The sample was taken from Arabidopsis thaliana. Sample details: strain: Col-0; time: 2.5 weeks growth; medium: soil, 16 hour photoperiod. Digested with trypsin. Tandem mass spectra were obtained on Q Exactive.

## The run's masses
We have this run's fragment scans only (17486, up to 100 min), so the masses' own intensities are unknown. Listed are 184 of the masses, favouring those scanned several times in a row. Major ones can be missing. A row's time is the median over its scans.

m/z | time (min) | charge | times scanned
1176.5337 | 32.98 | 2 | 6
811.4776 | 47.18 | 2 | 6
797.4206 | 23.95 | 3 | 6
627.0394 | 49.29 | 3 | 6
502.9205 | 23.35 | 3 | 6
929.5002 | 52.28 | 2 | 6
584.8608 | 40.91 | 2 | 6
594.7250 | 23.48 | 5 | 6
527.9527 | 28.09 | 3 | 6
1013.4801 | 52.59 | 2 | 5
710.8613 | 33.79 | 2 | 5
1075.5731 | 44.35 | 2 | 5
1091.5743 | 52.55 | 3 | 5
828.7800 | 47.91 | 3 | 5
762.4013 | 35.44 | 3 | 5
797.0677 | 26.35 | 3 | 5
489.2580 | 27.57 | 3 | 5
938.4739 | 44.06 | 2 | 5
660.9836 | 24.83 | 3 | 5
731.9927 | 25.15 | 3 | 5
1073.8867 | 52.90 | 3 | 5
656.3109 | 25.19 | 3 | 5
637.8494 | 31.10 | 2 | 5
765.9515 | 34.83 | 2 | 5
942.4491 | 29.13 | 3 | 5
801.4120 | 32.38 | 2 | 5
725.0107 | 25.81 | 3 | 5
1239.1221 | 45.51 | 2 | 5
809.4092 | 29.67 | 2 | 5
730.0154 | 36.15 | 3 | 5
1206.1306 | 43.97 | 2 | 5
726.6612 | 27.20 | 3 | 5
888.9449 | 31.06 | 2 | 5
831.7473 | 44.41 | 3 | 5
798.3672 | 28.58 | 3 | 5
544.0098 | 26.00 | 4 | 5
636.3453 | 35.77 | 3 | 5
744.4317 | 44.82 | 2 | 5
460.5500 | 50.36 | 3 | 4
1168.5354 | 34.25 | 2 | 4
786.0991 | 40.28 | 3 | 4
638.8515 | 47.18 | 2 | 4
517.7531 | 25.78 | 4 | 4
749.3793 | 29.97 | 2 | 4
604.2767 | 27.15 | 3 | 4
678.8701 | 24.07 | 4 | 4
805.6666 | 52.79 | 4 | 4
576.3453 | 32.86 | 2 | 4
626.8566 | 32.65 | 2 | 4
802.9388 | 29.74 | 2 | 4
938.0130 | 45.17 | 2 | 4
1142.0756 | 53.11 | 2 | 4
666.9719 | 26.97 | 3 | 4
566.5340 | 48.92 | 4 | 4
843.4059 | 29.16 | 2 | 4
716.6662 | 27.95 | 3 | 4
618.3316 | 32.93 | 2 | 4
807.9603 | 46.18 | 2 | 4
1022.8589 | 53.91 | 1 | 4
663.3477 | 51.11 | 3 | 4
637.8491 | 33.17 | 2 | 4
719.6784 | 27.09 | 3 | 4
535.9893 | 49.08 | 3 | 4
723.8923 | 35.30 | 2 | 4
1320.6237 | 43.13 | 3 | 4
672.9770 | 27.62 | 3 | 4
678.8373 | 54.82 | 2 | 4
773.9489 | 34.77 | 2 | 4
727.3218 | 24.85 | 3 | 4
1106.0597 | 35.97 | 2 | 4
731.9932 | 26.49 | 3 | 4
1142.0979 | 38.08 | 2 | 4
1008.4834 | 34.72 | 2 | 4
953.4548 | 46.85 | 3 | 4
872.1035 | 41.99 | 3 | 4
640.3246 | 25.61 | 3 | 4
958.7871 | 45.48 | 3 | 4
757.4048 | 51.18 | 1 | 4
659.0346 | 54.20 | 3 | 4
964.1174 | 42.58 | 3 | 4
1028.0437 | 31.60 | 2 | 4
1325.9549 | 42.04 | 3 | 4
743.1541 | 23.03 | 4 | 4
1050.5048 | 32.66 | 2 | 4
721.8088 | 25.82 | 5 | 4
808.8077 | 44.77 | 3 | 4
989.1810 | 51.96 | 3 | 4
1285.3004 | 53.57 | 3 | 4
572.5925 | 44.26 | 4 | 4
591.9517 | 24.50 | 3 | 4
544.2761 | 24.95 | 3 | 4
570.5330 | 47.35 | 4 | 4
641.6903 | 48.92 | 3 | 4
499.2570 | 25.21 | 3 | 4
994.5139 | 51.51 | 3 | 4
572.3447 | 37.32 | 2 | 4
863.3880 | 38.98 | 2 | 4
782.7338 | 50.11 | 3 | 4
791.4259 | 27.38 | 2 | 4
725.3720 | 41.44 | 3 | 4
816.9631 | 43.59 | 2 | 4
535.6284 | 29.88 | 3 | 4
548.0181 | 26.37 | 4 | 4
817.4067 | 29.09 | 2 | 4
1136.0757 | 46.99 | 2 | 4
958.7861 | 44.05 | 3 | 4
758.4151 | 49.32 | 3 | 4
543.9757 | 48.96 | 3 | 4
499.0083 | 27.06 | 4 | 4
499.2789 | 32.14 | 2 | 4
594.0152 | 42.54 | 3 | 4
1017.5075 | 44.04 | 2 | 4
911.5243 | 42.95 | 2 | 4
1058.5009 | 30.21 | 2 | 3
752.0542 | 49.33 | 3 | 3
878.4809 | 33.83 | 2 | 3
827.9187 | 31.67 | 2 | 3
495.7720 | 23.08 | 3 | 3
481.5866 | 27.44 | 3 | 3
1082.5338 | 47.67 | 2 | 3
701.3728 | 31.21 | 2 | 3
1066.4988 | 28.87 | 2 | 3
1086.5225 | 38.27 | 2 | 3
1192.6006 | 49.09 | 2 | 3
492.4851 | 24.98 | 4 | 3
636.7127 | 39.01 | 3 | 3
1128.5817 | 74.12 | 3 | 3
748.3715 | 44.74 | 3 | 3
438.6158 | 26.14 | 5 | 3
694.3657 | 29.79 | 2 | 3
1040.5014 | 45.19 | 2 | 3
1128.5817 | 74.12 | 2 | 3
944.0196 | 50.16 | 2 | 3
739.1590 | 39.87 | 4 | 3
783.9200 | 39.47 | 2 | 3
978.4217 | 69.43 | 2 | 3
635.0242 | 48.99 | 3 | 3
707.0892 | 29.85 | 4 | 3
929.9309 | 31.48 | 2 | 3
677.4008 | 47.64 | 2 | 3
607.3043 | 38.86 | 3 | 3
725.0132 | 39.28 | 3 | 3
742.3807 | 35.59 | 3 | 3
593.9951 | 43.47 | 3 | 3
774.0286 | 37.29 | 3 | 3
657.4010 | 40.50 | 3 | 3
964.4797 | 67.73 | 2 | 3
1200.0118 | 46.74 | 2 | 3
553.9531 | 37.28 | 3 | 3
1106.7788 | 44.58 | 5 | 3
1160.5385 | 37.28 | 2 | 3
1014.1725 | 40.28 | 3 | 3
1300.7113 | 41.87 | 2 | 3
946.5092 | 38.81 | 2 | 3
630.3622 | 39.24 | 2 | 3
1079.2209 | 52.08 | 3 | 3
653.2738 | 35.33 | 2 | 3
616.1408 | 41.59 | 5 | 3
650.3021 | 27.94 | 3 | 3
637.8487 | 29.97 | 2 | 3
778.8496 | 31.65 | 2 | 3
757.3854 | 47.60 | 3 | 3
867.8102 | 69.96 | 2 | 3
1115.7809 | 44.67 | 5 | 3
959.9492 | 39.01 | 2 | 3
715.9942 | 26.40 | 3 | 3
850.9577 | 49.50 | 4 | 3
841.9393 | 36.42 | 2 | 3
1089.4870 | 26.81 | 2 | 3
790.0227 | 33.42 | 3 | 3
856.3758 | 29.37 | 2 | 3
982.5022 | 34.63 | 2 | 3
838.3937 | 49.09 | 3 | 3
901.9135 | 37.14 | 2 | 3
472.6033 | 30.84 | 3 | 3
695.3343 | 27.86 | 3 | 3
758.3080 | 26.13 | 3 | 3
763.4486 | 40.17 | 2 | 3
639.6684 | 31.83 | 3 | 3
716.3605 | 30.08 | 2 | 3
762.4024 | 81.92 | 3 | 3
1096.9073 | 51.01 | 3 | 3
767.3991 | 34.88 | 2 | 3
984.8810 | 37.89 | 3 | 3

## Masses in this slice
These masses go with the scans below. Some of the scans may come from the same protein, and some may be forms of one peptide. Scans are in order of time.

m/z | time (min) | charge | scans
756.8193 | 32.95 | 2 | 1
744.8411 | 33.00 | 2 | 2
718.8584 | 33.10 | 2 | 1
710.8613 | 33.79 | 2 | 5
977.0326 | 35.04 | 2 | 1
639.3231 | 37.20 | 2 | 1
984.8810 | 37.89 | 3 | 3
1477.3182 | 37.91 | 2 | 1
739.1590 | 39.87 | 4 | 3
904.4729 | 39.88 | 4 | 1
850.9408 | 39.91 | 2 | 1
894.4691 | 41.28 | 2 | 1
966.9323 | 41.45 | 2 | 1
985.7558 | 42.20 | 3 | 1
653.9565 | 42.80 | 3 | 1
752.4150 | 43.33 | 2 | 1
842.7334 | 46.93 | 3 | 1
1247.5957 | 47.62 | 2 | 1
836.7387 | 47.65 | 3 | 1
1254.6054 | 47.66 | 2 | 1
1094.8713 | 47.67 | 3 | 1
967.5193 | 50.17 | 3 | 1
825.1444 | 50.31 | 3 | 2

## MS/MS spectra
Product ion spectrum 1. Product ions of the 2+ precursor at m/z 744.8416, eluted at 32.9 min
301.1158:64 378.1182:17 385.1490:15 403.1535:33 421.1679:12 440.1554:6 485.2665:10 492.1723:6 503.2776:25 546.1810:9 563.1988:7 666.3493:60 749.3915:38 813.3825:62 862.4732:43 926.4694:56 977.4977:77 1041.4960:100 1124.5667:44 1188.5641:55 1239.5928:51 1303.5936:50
Putative peptide: ANDFDLM[+15.9949]YEQVK [almost certain, 99%]
Fragment matches: y5+ 666.3493 | y6+ 813.3825 | y7+ 926.4694 | y8+ 1041.4960 | y9+ 1188.5641 | y10+ 1303.5936 | b3+ 301.1158 | y7-CH4SO+ 862.4732 | y8-CH4SO+ 977.4977 | y9-CH4SO+ 1124.5667 | y10-CH4SO+ 1239.5928 | b5-NH3+ 546.1810 | NDFD internal 492.1723

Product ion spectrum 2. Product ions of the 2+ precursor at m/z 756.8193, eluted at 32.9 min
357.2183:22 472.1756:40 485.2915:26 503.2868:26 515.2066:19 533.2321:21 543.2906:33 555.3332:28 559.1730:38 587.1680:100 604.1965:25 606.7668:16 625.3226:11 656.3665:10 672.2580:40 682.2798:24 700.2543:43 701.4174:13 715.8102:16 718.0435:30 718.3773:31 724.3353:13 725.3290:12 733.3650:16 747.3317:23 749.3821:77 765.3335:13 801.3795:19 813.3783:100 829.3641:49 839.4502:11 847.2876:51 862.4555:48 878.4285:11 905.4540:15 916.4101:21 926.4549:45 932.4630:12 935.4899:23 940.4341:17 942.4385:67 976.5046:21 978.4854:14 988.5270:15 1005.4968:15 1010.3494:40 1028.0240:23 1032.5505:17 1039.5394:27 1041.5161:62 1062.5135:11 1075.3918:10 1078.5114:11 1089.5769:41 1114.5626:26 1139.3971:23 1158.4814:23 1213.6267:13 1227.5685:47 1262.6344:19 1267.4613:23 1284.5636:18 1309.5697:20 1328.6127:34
Putative peptide: unknown

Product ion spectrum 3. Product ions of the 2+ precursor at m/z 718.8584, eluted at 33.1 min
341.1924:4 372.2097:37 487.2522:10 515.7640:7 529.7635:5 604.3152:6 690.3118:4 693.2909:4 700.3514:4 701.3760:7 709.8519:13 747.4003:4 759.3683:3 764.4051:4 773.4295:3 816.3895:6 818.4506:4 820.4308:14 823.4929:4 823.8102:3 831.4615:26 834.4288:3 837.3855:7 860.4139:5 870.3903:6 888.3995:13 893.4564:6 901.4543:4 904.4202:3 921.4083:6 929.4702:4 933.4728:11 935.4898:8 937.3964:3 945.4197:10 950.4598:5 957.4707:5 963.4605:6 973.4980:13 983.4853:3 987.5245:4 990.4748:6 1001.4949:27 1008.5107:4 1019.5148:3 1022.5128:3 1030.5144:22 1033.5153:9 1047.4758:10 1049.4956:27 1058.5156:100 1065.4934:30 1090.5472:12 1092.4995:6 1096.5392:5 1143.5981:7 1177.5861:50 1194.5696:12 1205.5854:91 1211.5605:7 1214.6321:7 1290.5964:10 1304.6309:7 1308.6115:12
Putative peptide: not identified

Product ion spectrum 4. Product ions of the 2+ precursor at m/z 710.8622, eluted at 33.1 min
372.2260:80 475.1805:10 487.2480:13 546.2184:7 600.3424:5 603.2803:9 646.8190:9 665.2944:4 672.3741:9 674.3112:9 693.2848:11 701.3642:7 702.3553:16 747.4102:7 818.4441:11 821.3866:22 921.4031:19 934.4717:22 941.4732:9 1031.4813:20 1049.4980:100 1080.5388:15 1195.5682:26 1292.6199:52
Putative peptide: KPDFDAFIDPQK [almost certain, 99%]
Fragment matches: y3+ 372.2260 | y4+ 487.2480 | y5+ 600.3424 | y6+ 747.4102 | y7+ 818.4441 | y9+ 1080.5388 | y10+ 1195.5682 | y11+ 1292.6199 | y11++ 646.8190 | b5+ 603.2803 | b6+ 674.3112 | b7+ 821.3866 | b8+ 934.4717 | b9+ 1049.4980 | b9-H2O+ 1031.4813 | parent-NH3++ 702.3553 | PDFDA internal 546.2184

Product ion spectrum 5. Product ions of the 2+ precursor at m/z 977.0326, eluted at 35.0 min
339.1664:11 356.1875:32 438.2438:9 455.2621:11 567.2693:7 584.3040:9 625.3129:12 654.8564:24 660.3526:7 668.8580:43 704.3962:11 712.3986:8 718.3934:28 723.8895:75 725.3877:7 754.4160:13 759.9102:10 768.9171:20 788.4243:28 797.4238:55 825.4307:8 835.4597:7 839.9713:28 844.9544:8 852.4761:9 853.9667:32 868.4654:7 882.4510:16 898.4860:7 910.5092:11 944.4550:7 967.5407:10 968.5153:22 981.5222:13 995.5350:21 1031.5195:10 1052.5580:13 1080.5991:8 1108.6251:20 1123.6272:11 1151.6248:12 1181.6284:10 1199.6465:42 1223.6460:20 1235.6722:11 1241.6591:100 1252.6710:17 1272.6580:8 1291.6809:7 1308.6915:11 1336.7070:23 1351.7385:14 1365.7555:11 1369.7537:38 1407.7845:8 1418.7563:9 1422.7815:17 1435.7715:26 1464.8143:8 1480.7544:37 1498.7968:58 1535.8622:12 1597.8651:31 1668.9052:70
Putative peptide: NGIAVEKPIYNHVTGLLD [almost certain, 99%]
Fragment matches: y7+ 754.4160 | y8+ 868.4654 | y9+ 1031.5195 | y11+ 1241.6591 | y12+ 1369.7537 | y13+ 1498.7968 | y14+ 1597.8651 | y15+ 1668.9052 | b5+ 455.2621 | b6+ 584.3040 | b7+ 712.3986 | b11+ 1199.6465 | b12+ 1336.7070 | b12++ 668.8580 | b13+ 1435.7715 | b13++ 718.3934 | b14++ 768.9171 | b15++ 797.4238 | b16++ 853.9667 | b17++ 910.5092 | y11-H2O+ 1223.6460 | y12-H2O+ 1351.7385 | b4-NH3+ 339.1664 | b11-H2O+ 1181.6284 | b12-NH3++ 660.3526 | b13-NH3+ 1418.7563 | b14-H2O++ 759.9102 | b15-H2O++ 788.4243 | b16-H2O++ 844.9544 | a13+ 1407.7845 | parent-NH3++ 968.5153 | PIYNH internal 625.3129

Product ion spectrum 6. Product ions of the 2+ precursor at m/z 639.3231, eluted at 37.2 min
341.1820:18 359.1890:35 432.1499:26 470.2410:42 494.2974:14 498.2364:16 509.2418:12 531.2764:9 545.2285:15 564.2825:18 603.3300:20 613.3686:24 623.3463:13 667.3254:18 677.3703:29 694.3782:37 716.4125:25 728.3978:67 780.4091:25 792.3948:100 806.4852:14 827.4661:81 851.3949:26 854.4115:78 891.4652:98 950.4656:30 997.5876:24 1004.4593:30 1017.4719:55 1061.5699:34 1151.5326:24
Putative peptide: no reliable match

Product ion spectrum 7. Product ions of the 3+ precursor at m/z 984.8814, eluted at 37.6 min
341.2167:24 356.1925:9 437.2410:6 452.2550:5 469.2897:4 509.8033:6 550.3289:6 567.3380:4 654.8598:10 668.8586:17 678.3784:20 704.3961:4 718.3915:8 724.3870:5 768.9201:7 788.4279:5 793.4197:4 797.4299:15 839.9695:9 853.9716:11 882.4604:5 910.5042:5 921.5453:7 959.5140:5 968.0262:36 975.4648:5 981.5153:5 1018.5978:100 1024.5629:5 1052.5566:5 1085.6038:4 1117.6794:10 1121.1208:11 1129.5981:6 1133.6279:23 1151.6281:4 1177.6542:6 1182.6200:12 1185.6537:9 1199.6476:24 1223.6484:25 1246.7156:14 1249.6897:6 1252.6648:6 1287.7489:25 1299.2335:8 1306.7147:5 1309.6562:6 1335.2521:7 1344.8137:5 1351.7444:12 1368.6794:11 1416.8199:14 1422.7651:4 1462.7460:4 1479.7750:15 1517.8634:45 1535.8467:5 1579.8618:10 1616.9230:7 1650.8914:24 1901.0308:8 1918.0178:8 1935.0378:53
Against scan 5, this peptide measures about 999.57 Da heavier. Shared peaks include scan 5's b11+, b12++, b13++, b14++, b15++, b16++ and b17++.
Putative peptide: NGIAVEKPIYNHVTGLLDPPELIQPPK [almost certain, 99%]
Fragment matches: y3+ 341.2167 | y8+ 921.5453 | y9+ 1018.5978 | y9++ 509.8033 | y10+ 1133.6279 | y11+ 1246.7156 | y13+ 1416.8199 | y14+ 1517.8634 | y15+ 1616.9230 | y20++ 1121.1208 | y22++ 1249.6897 | y23++ 1299.2335 | b4+ 356.1925 | b10+ 1085.6038 | b11+ 1199.6476 | b12++ 668.8586 | b13++ 718.3915 | b14++ 768.9201 | b15++ 797.4299 | b16++ 853.9716 | b17++ 910.5042 | b18+ 1935.0378 | b18++ 968.0262 | b21++ 1129.5981 | b24++ 1306.7147 | y4-NH3+ 452.2550 | b11-NH3+ 1182.6200 | b15-H2O++ 788.4279 | b18-NH3+ 1918.0178 | b18-NH3++ 959.5140 | PPEL internal 437.2410 | PPELI internal 550.3289

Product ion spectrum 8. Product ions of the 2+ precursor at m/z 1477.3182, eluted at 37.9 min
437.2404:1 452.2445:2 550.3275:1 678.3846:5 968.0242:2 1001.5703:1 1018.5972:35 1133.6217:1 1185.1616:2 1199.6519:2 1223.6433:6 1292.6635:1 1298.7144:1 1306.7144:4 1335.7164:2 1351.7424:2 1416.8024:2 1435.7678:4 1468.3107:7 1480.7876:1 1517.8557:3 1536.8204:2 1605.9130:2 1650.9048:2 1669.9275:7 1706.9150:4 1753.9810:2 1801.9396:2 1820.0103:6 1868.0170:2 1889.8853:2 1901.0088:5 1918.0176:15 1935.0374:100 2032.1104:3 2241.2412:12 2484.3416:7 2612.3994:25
Putative peptide: NGIAVEKPIYNHVTGLLDPPELIQPPK via the M+1 peak [highly likely, 90%]
Fragment matches: y9+ 1018.5972 | y10+ 1133.6217 | y13+ 1416.8024 | y14+ 1517.8557 | y16+ 1753.9810 | y17+ 1868.0170 | y20+ 2241.2412 | y21++ 1185.1616 | b11+ 1199.6519 | b13+ 1435.7678 | b14+ 1536.8204 | b16+ 1706.9150 | b17+ 1820.0103 | b18+ 1935.0374 | b18++ 968.0242 | b19+ 2032.1104 | b23+ 2484.3416 | b24+ 2612.3994 | b24++ 1306.7144 | y4-NH3+ 452.2445 | y9-NH3+ 1001.5703 | b18-NH3+ 1918.0176 | parent-NH3++ 1468.3107 | PPEL internal 437.2404 | PPELI internal 550.3275 | PPELIQ internal 678.3846

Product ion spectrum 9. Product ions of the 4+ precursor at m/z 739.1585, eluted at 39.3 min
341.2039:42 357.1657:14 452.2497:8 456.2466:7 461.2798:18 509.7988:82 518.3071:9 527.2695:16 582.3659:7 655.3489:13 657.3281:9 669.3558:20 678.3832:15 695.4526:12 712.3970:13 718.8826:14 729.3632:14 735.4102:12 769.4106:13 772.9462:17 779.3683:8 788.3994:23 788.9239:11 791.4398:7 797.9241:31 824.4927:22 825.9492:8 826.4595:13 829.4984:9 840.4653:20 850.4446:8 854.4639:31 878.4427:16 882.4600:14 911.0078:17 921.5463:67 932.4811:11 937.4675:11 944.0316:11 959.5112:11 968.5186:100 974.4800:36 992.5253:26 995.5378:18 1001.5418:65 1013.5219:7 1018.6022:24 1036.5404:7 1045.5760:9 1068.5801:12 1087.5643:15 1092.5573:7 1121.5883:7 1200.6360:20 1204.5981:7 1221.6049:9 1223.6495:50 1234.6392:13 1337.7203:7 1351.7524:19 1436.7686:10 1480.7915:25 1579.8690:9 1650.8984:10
Relative to scan 7, this peptide measures about 0.98 Da heavier. Recurring here: scan 7's y8+, y9+ and y9++. Shifted by that mass, divided by the ion's charge: scan 7's b11+ to 1200.6360, b12++ to 669.3558, b13++ to 718.8826, b14++ to 769.4106, b15++ to 797.9241.
Putative peptide: N[+0.9840]GIAVEKPIYNHVTGLLDPPELIQPPK [highly likely, 90%]; NGIAVEKPIYN[+0.9840]HVTGLLDPPELIQPPK [less likely, 5%]
The doubt is over which residue is modified.
Fragment matches (best match): y5+ 582.3659 | y6+ 695.4526 | y7+ 824.4927 | y8+ 921.5463 | y8++ 461.2798 | y9+ 1018.6022 | y9++ 509.7988 | b5+ 456.2466 | b11+ 1200.6360 | b12++ 669.3558 | b13+ 1436.7686 | b13++ 718.8826 | b14++ 769.4106 | b15++ 797.9241 | b16++ 854.4639 | b17++ 911.0078 | b18++ 968.5186 | b22+++ 791.4398 | y4-NH3+ 452.2497 | b10-H2O+ 1068.5801 | b15-H2O++ 788.9239 | b18-H2O++ 959.5112 | b21-NH3++ 1121.5883 | PPELIQ internal 678.3832

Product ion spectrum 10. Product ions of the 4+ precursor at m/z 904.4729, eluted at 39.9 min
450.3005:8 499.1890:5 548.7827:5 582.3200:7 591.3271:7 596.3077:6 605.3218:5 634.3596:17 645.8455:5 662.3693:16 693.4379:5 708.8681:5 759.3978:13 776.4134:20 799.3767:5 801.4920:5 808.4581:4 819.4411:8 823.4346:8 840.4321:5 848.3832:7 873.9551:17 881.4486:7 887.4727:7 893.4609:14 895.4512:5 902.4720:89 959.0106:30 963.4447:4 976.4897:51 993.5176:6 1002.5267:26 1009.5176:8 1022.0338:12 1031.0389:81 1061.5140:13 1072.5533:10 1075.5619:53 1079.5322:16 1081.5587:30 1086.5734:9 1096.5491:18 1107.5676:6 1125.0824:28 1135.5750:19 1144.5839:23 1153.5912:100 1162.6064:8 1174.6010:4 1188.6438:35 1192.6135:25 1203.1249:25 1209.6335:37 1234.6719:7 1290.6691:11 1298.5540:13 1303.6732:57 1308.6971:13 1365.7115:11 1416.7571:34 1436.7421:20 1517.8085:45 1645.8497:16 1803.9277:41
Putative peptide: no peptide assigned

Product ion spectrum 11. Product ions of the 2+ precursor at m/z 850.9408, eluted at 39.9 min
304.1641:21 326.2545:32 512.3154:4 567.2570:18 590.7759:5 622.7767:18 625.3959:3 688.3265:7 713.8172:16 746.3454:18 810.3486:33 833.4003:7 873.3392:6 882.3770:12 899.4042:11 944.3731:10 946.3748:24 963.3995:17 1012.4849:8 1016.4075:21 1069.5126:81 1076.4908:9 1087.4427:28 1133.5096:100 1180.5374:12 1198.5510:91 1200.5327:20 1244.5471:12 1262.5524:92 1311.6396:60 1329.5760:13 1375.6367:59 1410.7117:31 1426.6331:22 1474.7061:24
Putative peptide: ILVIEGLH[+15.9949]PM[+15.9949]FDER [more likely than not, 65%]; ILVIEGLH[+15.9949]P[+15.9949]MFDER [less likely, 5%]
The doubt is over which residue is modified.
Fragment matches (best match): y2+ 304.1641 | y6+ 810.3486 | y7+ 963.3995 | y8+ 1076.4908 | y9+ 1133.5096 | y9++ 567.2570 | y10+ 1262.5524 | y11+ 1375.6367 | y11++ 688.3265 | y12+ 1474.7061 | b6+ 625.3959 | y6-CH4SO+ 746.3454 | y7-CH4SO+ 899.4042 | y7-NH3+ 946.3748 | y8-CH4SO+ 1012.4849 | y9-CH4SO+ 1069.5126 | y10-CH4SO+ 1198.5510 | y10-H2O+ 1244.5471 | y10-H2O++ 622.7767 | y11-CH4SO+ 1311.6396 | y12-CH4SO+ 1410.7117

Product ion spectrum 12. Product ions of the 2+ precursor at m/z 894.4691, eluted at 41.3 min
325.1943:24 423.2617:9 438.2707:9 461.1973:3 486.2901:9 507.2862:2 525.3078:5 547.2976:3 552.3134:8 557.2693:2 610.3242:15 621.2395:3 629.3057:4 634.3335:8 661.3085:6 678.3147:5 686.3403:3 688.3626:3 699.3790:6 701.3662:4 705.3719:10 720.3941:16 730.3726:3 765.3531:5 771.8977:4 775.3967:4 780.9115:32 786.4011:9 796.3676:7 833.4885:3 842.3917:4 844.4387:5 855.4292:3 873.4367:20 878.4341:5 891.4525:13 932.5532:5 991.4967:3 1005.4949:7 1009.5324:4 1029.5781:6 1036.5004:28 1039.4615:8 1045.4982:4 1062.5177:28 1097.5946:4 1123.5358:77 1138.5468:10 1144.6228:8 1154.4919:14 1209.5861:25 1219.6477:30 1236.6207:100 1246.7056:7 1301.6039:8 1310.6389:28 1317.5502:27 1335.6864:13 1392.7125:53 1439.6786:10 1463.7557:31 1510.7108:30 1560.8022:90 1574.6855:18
Putative peptide: NLPAGVLSYSSFEYLK [almost certain, 99%]
Fragment matches: y3+ 423.2617 | y5+ 699.3790 | y6+ 786.4011 | y7+ 873.4367 | y8+ 1036.5004 | y9+ 1123.5358 | y11+ 1335.6864 | y12+ 1392.7125 | y13+ 1463.7557 | y14+ 1560.8022 | y14++ 780.9115 | b6+ 552.3134 | b12+ 1236.6207 | y7-H2O+ 855.4292 | y14-H2O++ 771.8977 | b14-H2O+ 1510.7108 | PAGVL internal 438.2707 | PAGVLS internal 525.3078

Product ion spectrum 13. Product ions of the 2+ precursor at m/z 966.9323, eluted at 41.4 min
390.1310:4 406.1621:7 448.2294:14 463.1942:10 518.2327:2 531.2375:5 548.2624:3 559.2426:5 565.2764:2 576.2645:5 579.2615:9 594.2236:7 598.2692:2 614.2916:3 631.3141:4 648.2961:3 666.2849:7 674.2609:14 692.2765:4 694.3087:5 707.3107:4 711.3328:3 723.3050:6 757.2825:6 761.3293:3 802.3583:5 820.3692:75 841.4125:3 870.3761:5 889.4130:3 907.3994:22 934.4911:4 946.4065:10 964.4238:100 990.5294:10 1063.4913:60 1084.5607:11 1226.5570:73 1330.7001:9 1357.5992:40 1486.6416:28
Putative peptide: IGFEEMYVGSPGSMWDK [almost certain, 99%]
Fragment matches: y4+ 579.2615 | y7+ 820.3692 | y8+ 907.3994 | y9+ 964.4238 | y10+ 1063.4913 | y11+ 1226.5570 | y12+ 1357.5992 | y13+ 1486.6416 | b5+ 576.2645 | b6+ 707.3107 | b7+ 870.3761 | y7-H2O+ 802.3583 | y9-H2O+ 946.4065 | FEE internal 406.1621 | PGSMWD internal 674.2609

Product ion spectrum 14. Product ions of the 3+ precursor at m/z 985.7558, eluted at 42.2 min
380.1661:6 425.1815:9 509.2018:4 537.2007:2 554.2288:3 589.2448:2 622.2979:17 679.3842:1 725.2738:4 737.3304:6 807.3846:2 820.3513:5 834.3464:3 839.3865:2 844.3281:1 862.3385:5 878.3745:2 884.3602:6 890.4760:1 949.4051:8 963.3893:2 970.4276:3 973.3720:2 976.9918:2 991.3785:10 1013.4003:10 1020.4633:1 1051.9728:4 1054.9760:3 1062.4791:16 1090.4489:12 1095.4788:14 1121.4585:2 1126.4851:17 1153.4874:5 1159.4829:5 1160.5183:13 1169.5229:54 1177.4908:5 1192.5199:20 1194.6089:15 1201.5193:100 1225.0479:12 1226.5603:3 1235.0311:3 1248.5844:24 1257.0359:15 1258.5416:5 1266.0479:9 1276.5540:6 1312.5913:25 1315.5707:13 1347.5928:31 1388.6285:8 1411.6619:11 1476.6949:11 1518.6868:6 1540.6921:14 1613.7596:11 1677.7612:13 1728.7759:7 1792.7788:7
Putative peptide: FNYEPDSYFDHEVSVLEM[+15.9949]DGQFDR [almost certain, 99%]
Fragment matches: y5+ 622.2979 | y6+ 737.3304 | y7+ 884.3602 | y8+ 1013.4003 | y9+ 1126.4851 | y11+ 1312.5913 | y12+ 1411.6619 | y13+ 1540.6921 | y14+ 1677.7612 | y14++ 839.3865 | y15+ 1792.7788 | y16++ 970.4276 | y17++ 1051.9728 | y18++ 1095.4788 | y20++ 1201.5193 | y21++ 1266.0479 | y22++ 1347.5928 | b3+ 425.1815 | b4+ 554.2288 | y8-CH4SO+ 949.4051 | y11-CH4SO+ 1248.5844 | y13-CH4SO+ 1476.6949 | y14-CH4SO+ 1613.7596 | y14-CH4SO++ 807.3846 | y20-CH4SO++ 1169.5229 | y20-H2O++ 1192.5199 | y21-H2O++ 1257.0359 | y22-CH4SO++ 1315.5707 | b4-NH3+ 537.2007

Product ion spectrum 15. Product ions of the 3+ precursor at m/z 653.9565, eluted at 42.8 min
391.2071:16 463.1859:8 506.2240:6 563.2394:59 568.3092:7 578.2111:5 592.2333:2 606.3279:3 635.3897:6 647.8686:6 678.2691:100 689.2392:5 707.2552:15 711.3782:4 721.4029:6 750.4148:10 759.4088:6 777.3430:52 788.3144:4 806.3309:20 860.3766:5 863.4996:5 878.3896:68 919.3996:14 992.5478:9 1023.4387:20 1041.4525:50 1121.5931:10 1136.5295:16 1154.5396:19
Putative peptide: DEGFEEVLYTVDGDESR [almost certain, 99%]
Fragment matches: y4+ 506.2240 | y5+ 563.2394 | y6+ 678.2691 | y7+ 777.3430 | y8+ 878.3896 | y9+ 1041.4525 | y10+ 1154.5396 | b5+ 578.2111 | b6+ 707.2552 | b7+ 806.3309 | b8+ 919.3996 | y8-H2O+ 860.3766 | y9-H2O+ 1023.4387 | y10-H2O+ 1136.5295 | b6-H2O+ 689.2392 | b7-H2O+ 788.3144 | EGFE internal 463.1859

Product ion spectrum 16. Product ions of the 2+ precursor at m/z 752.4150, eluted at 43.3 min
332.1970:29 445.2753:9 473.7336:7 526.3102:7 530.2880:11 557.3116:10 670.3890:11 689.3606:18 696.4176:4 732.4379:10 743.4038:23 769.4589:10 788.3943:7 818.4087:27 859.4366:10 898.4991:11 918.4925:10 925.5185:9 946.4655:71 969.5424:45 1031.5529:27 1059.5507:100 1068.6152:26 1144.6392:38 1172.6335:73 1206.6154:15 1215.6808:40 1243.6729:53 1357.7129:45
Putative peptide: unassigned

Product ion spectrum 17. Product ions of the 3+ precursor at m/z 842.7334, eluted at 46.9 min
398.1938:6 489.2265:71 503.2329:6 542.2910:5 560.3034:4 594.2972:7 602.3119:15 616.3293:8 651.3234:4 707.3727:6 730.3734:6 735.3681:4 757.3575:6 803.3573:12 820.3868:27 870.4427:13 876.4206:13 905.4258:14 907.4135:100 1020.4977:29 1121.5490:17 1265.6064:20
Putative peptide: YFSPVYLFDEGSTISW[+31.9898]IPC[+57.0215]GR [highly likely, 90%]
Fragment matches: y4+ 489.2265 | y5+ 602.3119 | y6+ 820.3868 | y7+ 907.4135 | y8+ 1020.4977 | y9+ 1121.5490 | y11+ 1265.6064 | b5+ 594.2972 | b6+ 757.3575 | b7+ 870.4427 | y6-NH3+ 803.3573 | y15-H2O++ 876.4206

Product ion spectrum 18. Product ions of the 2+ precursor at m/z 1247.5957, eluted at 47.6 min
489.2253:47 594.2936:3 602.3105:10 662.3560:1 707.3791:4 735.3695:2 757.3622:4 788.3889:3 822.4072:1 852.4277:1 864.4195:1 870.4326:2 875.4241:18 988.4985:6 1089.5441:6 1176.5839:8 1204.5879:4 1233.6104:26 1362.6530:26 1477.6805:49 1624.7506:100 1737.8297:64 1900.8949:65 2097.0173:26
Against scan 17, the neutral mass is about 32.00 Da lighter. Recurring here: scan 17's b5+, b6+, y4+ and y5+. Shifted by that mass: scan 17's y6+ to 788.3889, y7+ to 875.4241, y8+ to 988.4985, y9+ to 1089.5441, y11+ to 1233.6104.
Putative peptide: YFSPVYLFDEGSTISWIPC[+57.0215]GR [almost certain, 99%]
Fragment matches: y4+ 489.2253 | y5+ 602.3105 | y6+ 788.3889 | y7+ 875.4241 | y8+ 988.4985 | y9+ 1089.5441 | y10+ 1176.5839 | y11+ 1233.6104 | y12+ 1362.6530 | y13+ 1477.6805 | y14+ 1624.7506 | y15+ 1737.8297 | y16+ 1900.8949 | y18+ 2097.0173 | b5+ 594.2936 | b6+ 757.3622 | b7-H2O+ 852.4277 | PVYLFD internal 735.3695

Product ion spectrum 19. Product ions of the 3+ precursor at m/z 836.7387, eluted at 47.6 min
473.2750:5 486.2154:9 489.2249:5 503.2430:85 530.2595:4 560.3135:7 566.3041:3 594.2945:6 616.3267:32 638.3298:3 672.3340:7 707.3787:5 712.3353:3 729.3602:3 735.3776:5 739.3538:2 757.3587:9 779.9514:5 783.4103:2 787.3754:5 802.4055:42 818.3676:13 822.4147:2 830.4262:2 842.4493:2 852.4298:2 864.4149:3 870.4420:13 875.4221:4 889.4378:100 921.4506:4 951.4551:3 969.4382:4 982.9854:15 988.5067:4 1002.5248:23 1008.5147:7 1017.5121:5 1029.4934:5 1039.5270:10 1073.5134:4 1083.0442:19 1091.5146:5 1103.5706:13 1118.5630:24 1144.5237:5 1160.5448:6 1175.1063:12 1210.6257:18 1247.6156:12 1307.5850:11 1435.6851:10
Compared with scan 18, the neutral mass is about 14.02 Da heavier. Recurring here: that scan's b5+ and b6+. Moved by the same mass: that scan's y4+ to 503.2430, y5+ to 616.3267, y6+ to 802.4055, y7+ to 889.4378, y8+ to 1002.5248.
Putative peptide: YFSPVYLFDEGSTISWIPC[+57.0215]GR[+14.0157] [highly likely, 85%]
Fragment matches: y4+ 503.2430 | y5+ 616.3267 | y6+ 802.4055 | y7+ 889.4378 | y8+ 1002.5248 | y9+ 1103.5706 | y11+ 1247.6156 | b5+ 594.2945 | b6+ 757.3587 | b7+ 870.4420 | b8+ 1017.5121 | y4-NH3+ 486.2154 | b6-H2O+ 739.3538 | b7-H2O+ 852.4298 | a6+ 729.3602 | a7+ 842.4493 | PVYL internal 473.2750 | PVYLFD internal 735.3776

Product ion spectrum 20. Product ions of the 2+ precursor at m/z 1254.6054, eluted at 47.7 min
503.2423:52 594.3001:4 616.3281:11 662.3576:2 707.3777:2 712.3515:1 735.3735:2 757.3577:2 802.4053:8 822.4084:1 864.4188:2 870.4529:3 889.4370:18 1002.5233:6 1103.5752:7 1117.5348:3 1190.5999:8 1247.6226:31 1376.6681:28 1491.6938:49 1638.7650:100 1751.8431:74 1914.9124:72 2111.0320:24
The same neutral mass as scan 19, at another charge and at about the same time. Recurring here: scan 19's b6+, y4+, y5+, y6+, y7+, y8+, y9+ and y11+.
Putative peptide: YFSPVYLFDEGSTISWIPC[+57.0215]GR[+14.0157] [highly likely, 85%]
Fragment matches: y4+ 503.2423 | y5+ 616.3281 | y6+ 802.4053 | y7+ 889.4370 | y8+ 1002.5233 | y9+ 1103.5752 | y10+ 1190.5999 | y11+ 1247.6226 | y12+ 1376.6681 | y13+ 1491.6938 | y14+ 1638.7650 | y15+ 1751.8431 | y16+ 1914.9124 | y18+ 2111.0320 | b5+ 594.3001 | b6+ 757.3577 | PVYLFD internal 735.3735

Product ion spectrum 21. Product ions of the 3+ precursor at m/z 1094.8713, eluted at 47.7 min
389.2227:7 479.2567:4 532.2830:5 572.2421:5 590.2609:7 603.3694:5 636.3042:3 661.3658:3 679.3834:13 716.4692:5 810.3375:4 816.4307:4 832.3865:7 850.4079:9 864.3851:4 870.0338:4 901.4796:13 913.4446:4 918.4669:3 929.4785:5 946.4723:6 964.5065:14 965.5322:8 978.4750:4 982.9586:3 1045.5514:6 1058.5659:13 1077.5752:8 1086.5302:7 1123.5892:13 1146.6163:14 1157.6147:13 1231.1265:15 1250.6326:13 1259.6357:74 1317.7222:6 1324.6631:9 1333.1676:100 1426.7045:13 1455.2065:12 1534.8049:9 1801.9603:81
Putative peptide: AESSGWFGSEEGEKPGIW[+31.9898]AVEDSVITLLEK [about even, 40%]
Fragment matches: y5+ 603.3694 | y10+ 1146.6163 | y13+ 1534.8049 | y16+ 1801.9603 | y16++ 901.4796 | y17++ 965.5322 | y19++ 1058.5659 | y22++ 1231.1265 | y23++ 1259.6357 | y24++ 1333.1676 | y23-H2O++ 1250.6326 | y24-NH3++ 1324.6631

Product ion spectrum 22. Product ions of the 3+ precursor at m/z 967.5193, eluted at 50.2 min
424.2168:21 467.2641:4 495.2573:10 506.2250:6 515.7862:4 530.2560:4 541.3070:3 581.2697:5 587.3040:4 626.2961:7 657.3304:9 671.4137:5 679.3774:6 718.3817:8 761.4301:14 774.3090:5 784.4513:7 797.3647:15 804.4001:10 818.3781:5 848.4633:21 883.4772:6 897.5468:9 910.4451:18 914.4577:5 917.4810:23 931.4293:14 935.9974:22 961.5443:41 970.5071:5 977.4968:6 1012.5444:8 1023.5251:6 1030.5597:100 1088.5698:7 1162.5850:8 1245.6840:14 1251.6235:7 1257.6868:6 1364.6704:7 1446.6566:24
Putative peptide: FPDFPTVLIPPTAGAMGNIISSAIM[+15.9949]VPK [highly likely, 90%]
Fragment matches: y7+ 761.4301 | y8+ 848.4633 | y9+ 961.5443 | y12+ 1245.6840 | y19++ 935.9974 | b7+ 804.4001 | b8+ 917.4810 | b9+ 1030.5597 | y9-CH4SO+ 897.5468 | b9-H2O+ 1012.5444 | PPTAGA internal 495.2573 | PDFPTV internal 657.3304

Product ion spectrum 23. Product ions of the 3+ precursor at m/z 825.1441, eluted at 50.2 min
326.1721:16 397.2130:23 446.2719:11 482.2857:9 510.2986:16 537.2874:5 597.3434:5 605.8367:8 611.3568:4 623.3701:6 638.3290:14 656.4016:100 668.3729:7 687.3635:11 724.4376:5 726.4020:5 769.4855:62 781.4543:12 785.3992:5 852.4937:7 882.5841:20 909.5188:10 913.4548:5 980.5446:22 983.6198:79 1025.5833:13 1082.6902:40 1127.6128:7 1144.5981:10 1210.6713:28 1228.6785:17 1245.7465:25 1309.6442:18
Putative peptide: AIIGAGAGGLAGAFTYVTLLPLDAIK [highly likely, 90%]
Fragment matches: y6+ 656.4016 | y7+ 769.4855 | y9+ 983.6198 | y10+ 1082.6902 | y11+ 1245.7465 | y11++ 623.3701 | b8+ 611.3568 | b9+ 668.3729 | b10+ 781.4543 | b11+ 852.4937 | b12+ 909.5188 | b13+ 980.5446 | b14+ 1127.6128 | b15+ 1228.6785 | b15-H2O+ 1210.6713 | PLD internal 326.1721

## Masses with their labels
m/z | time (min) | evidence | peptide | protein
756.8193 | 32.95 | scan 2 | unlabelled | -
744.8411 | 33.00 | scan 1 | ANDFDLM[+15.9949]YEQVK | At1g32060
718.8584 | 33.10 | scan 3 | unlabelled | -
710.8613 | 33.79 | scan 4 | KPDFDAFIDPQK | At1g32060
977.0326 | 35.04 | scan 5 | NGIAVEKPIYNHVTGLLD | At1g32060
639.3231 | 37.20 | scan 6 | unlabelled | -
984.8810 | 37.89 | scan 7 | NGIAVEKPIYNHVTGLLDPPELIQPPK | At1g32060
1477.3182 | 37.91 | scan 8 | NGIAVEKPIYNHVTGLLDPPELIQPPK via the M+1 peak | At1g32060
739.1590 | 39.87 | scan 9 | N[+0.9840]GIAVEKPIYNHVTGLLDPPELIQPPK (site uncertain) | At1g32060
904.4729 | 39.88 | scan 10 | unlabelled | -
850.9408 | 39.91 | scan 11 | ILVIEGLH[+15.9949]PM[+15.9949]FDER (uncertain) | At1g32060, if the peptide is right
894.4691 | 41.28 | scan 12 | NLPAGVLSYSSFEYLK | MFL1
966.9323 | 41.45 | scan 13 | IGFEEMYVGSPGSMWDK | PNSB2
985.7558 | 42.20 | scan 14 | FNYEPDSYFDHEVSVLEM[+15.9949]DGQFDR | At1g32060
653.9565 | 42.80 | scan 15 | DEGFEEVLYTVDGDESR | PNSB2
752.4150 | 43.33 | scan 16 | unlabelled | -
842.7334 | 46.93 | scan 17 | YFSPVYLFDEGSTISW[+31.9898]IPC[+57.0215]GR | At1g32060
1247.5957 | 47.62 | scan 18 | YFSPVYLFDEGSTISWIPC[+57.0215]GR | At1g32060
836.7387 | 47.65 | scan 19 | YFSPVYLFDEGSTISWIPC[+57.0215]GR[+14.0157] | At1g32060
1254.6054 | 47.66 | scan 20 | YFSPVYLFDEGSTISWIPC[+57.0215]GR[+14.0157] | At1g32060
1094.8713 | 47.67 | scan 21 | AESSGWFGSEEGEKPGIW[+31.9898]AVEDSVITLLEK (only a guess) | PNSB2, if the peptide is right
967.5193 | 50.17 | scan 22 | FPDFPTVLIPPTAGAMGNIISSAIM[+15.9949]VPK | MFL1
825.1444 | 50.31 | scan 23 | AIIGAGAGGLAGAFTYVTLLPLDAIK | MFL1

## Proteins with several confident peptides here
- Scans 1, 4, 5, 7, 8, 9, 14, 17, 18, 19 and 20: 6 peptides of Phosphoribulokinase, chloroplastic (At1g32060, P25697). These scans cover residues 124-135, 139-165, 224-235, 271-291 and 302-325 of its 395 residues. Scan 11 may belong here too.
- Scans 12, 22 and 23: 3 peptides of Protein MITOFERRINLIKE 1, chloroplastic (MFL1, Q9FHX2). These scans cover residues 114-139, 202-229 and 271-286 of its 412 residues.
- Scans 13 and 15: 2 peptides of Photosynthetic NDH subunit of subcomplex B 2, chloroplastic (PNSB2, Q94AQ8). These scans cover residues 83-99 and 294-310 of its 348 residues. Scan 21 may belong here too.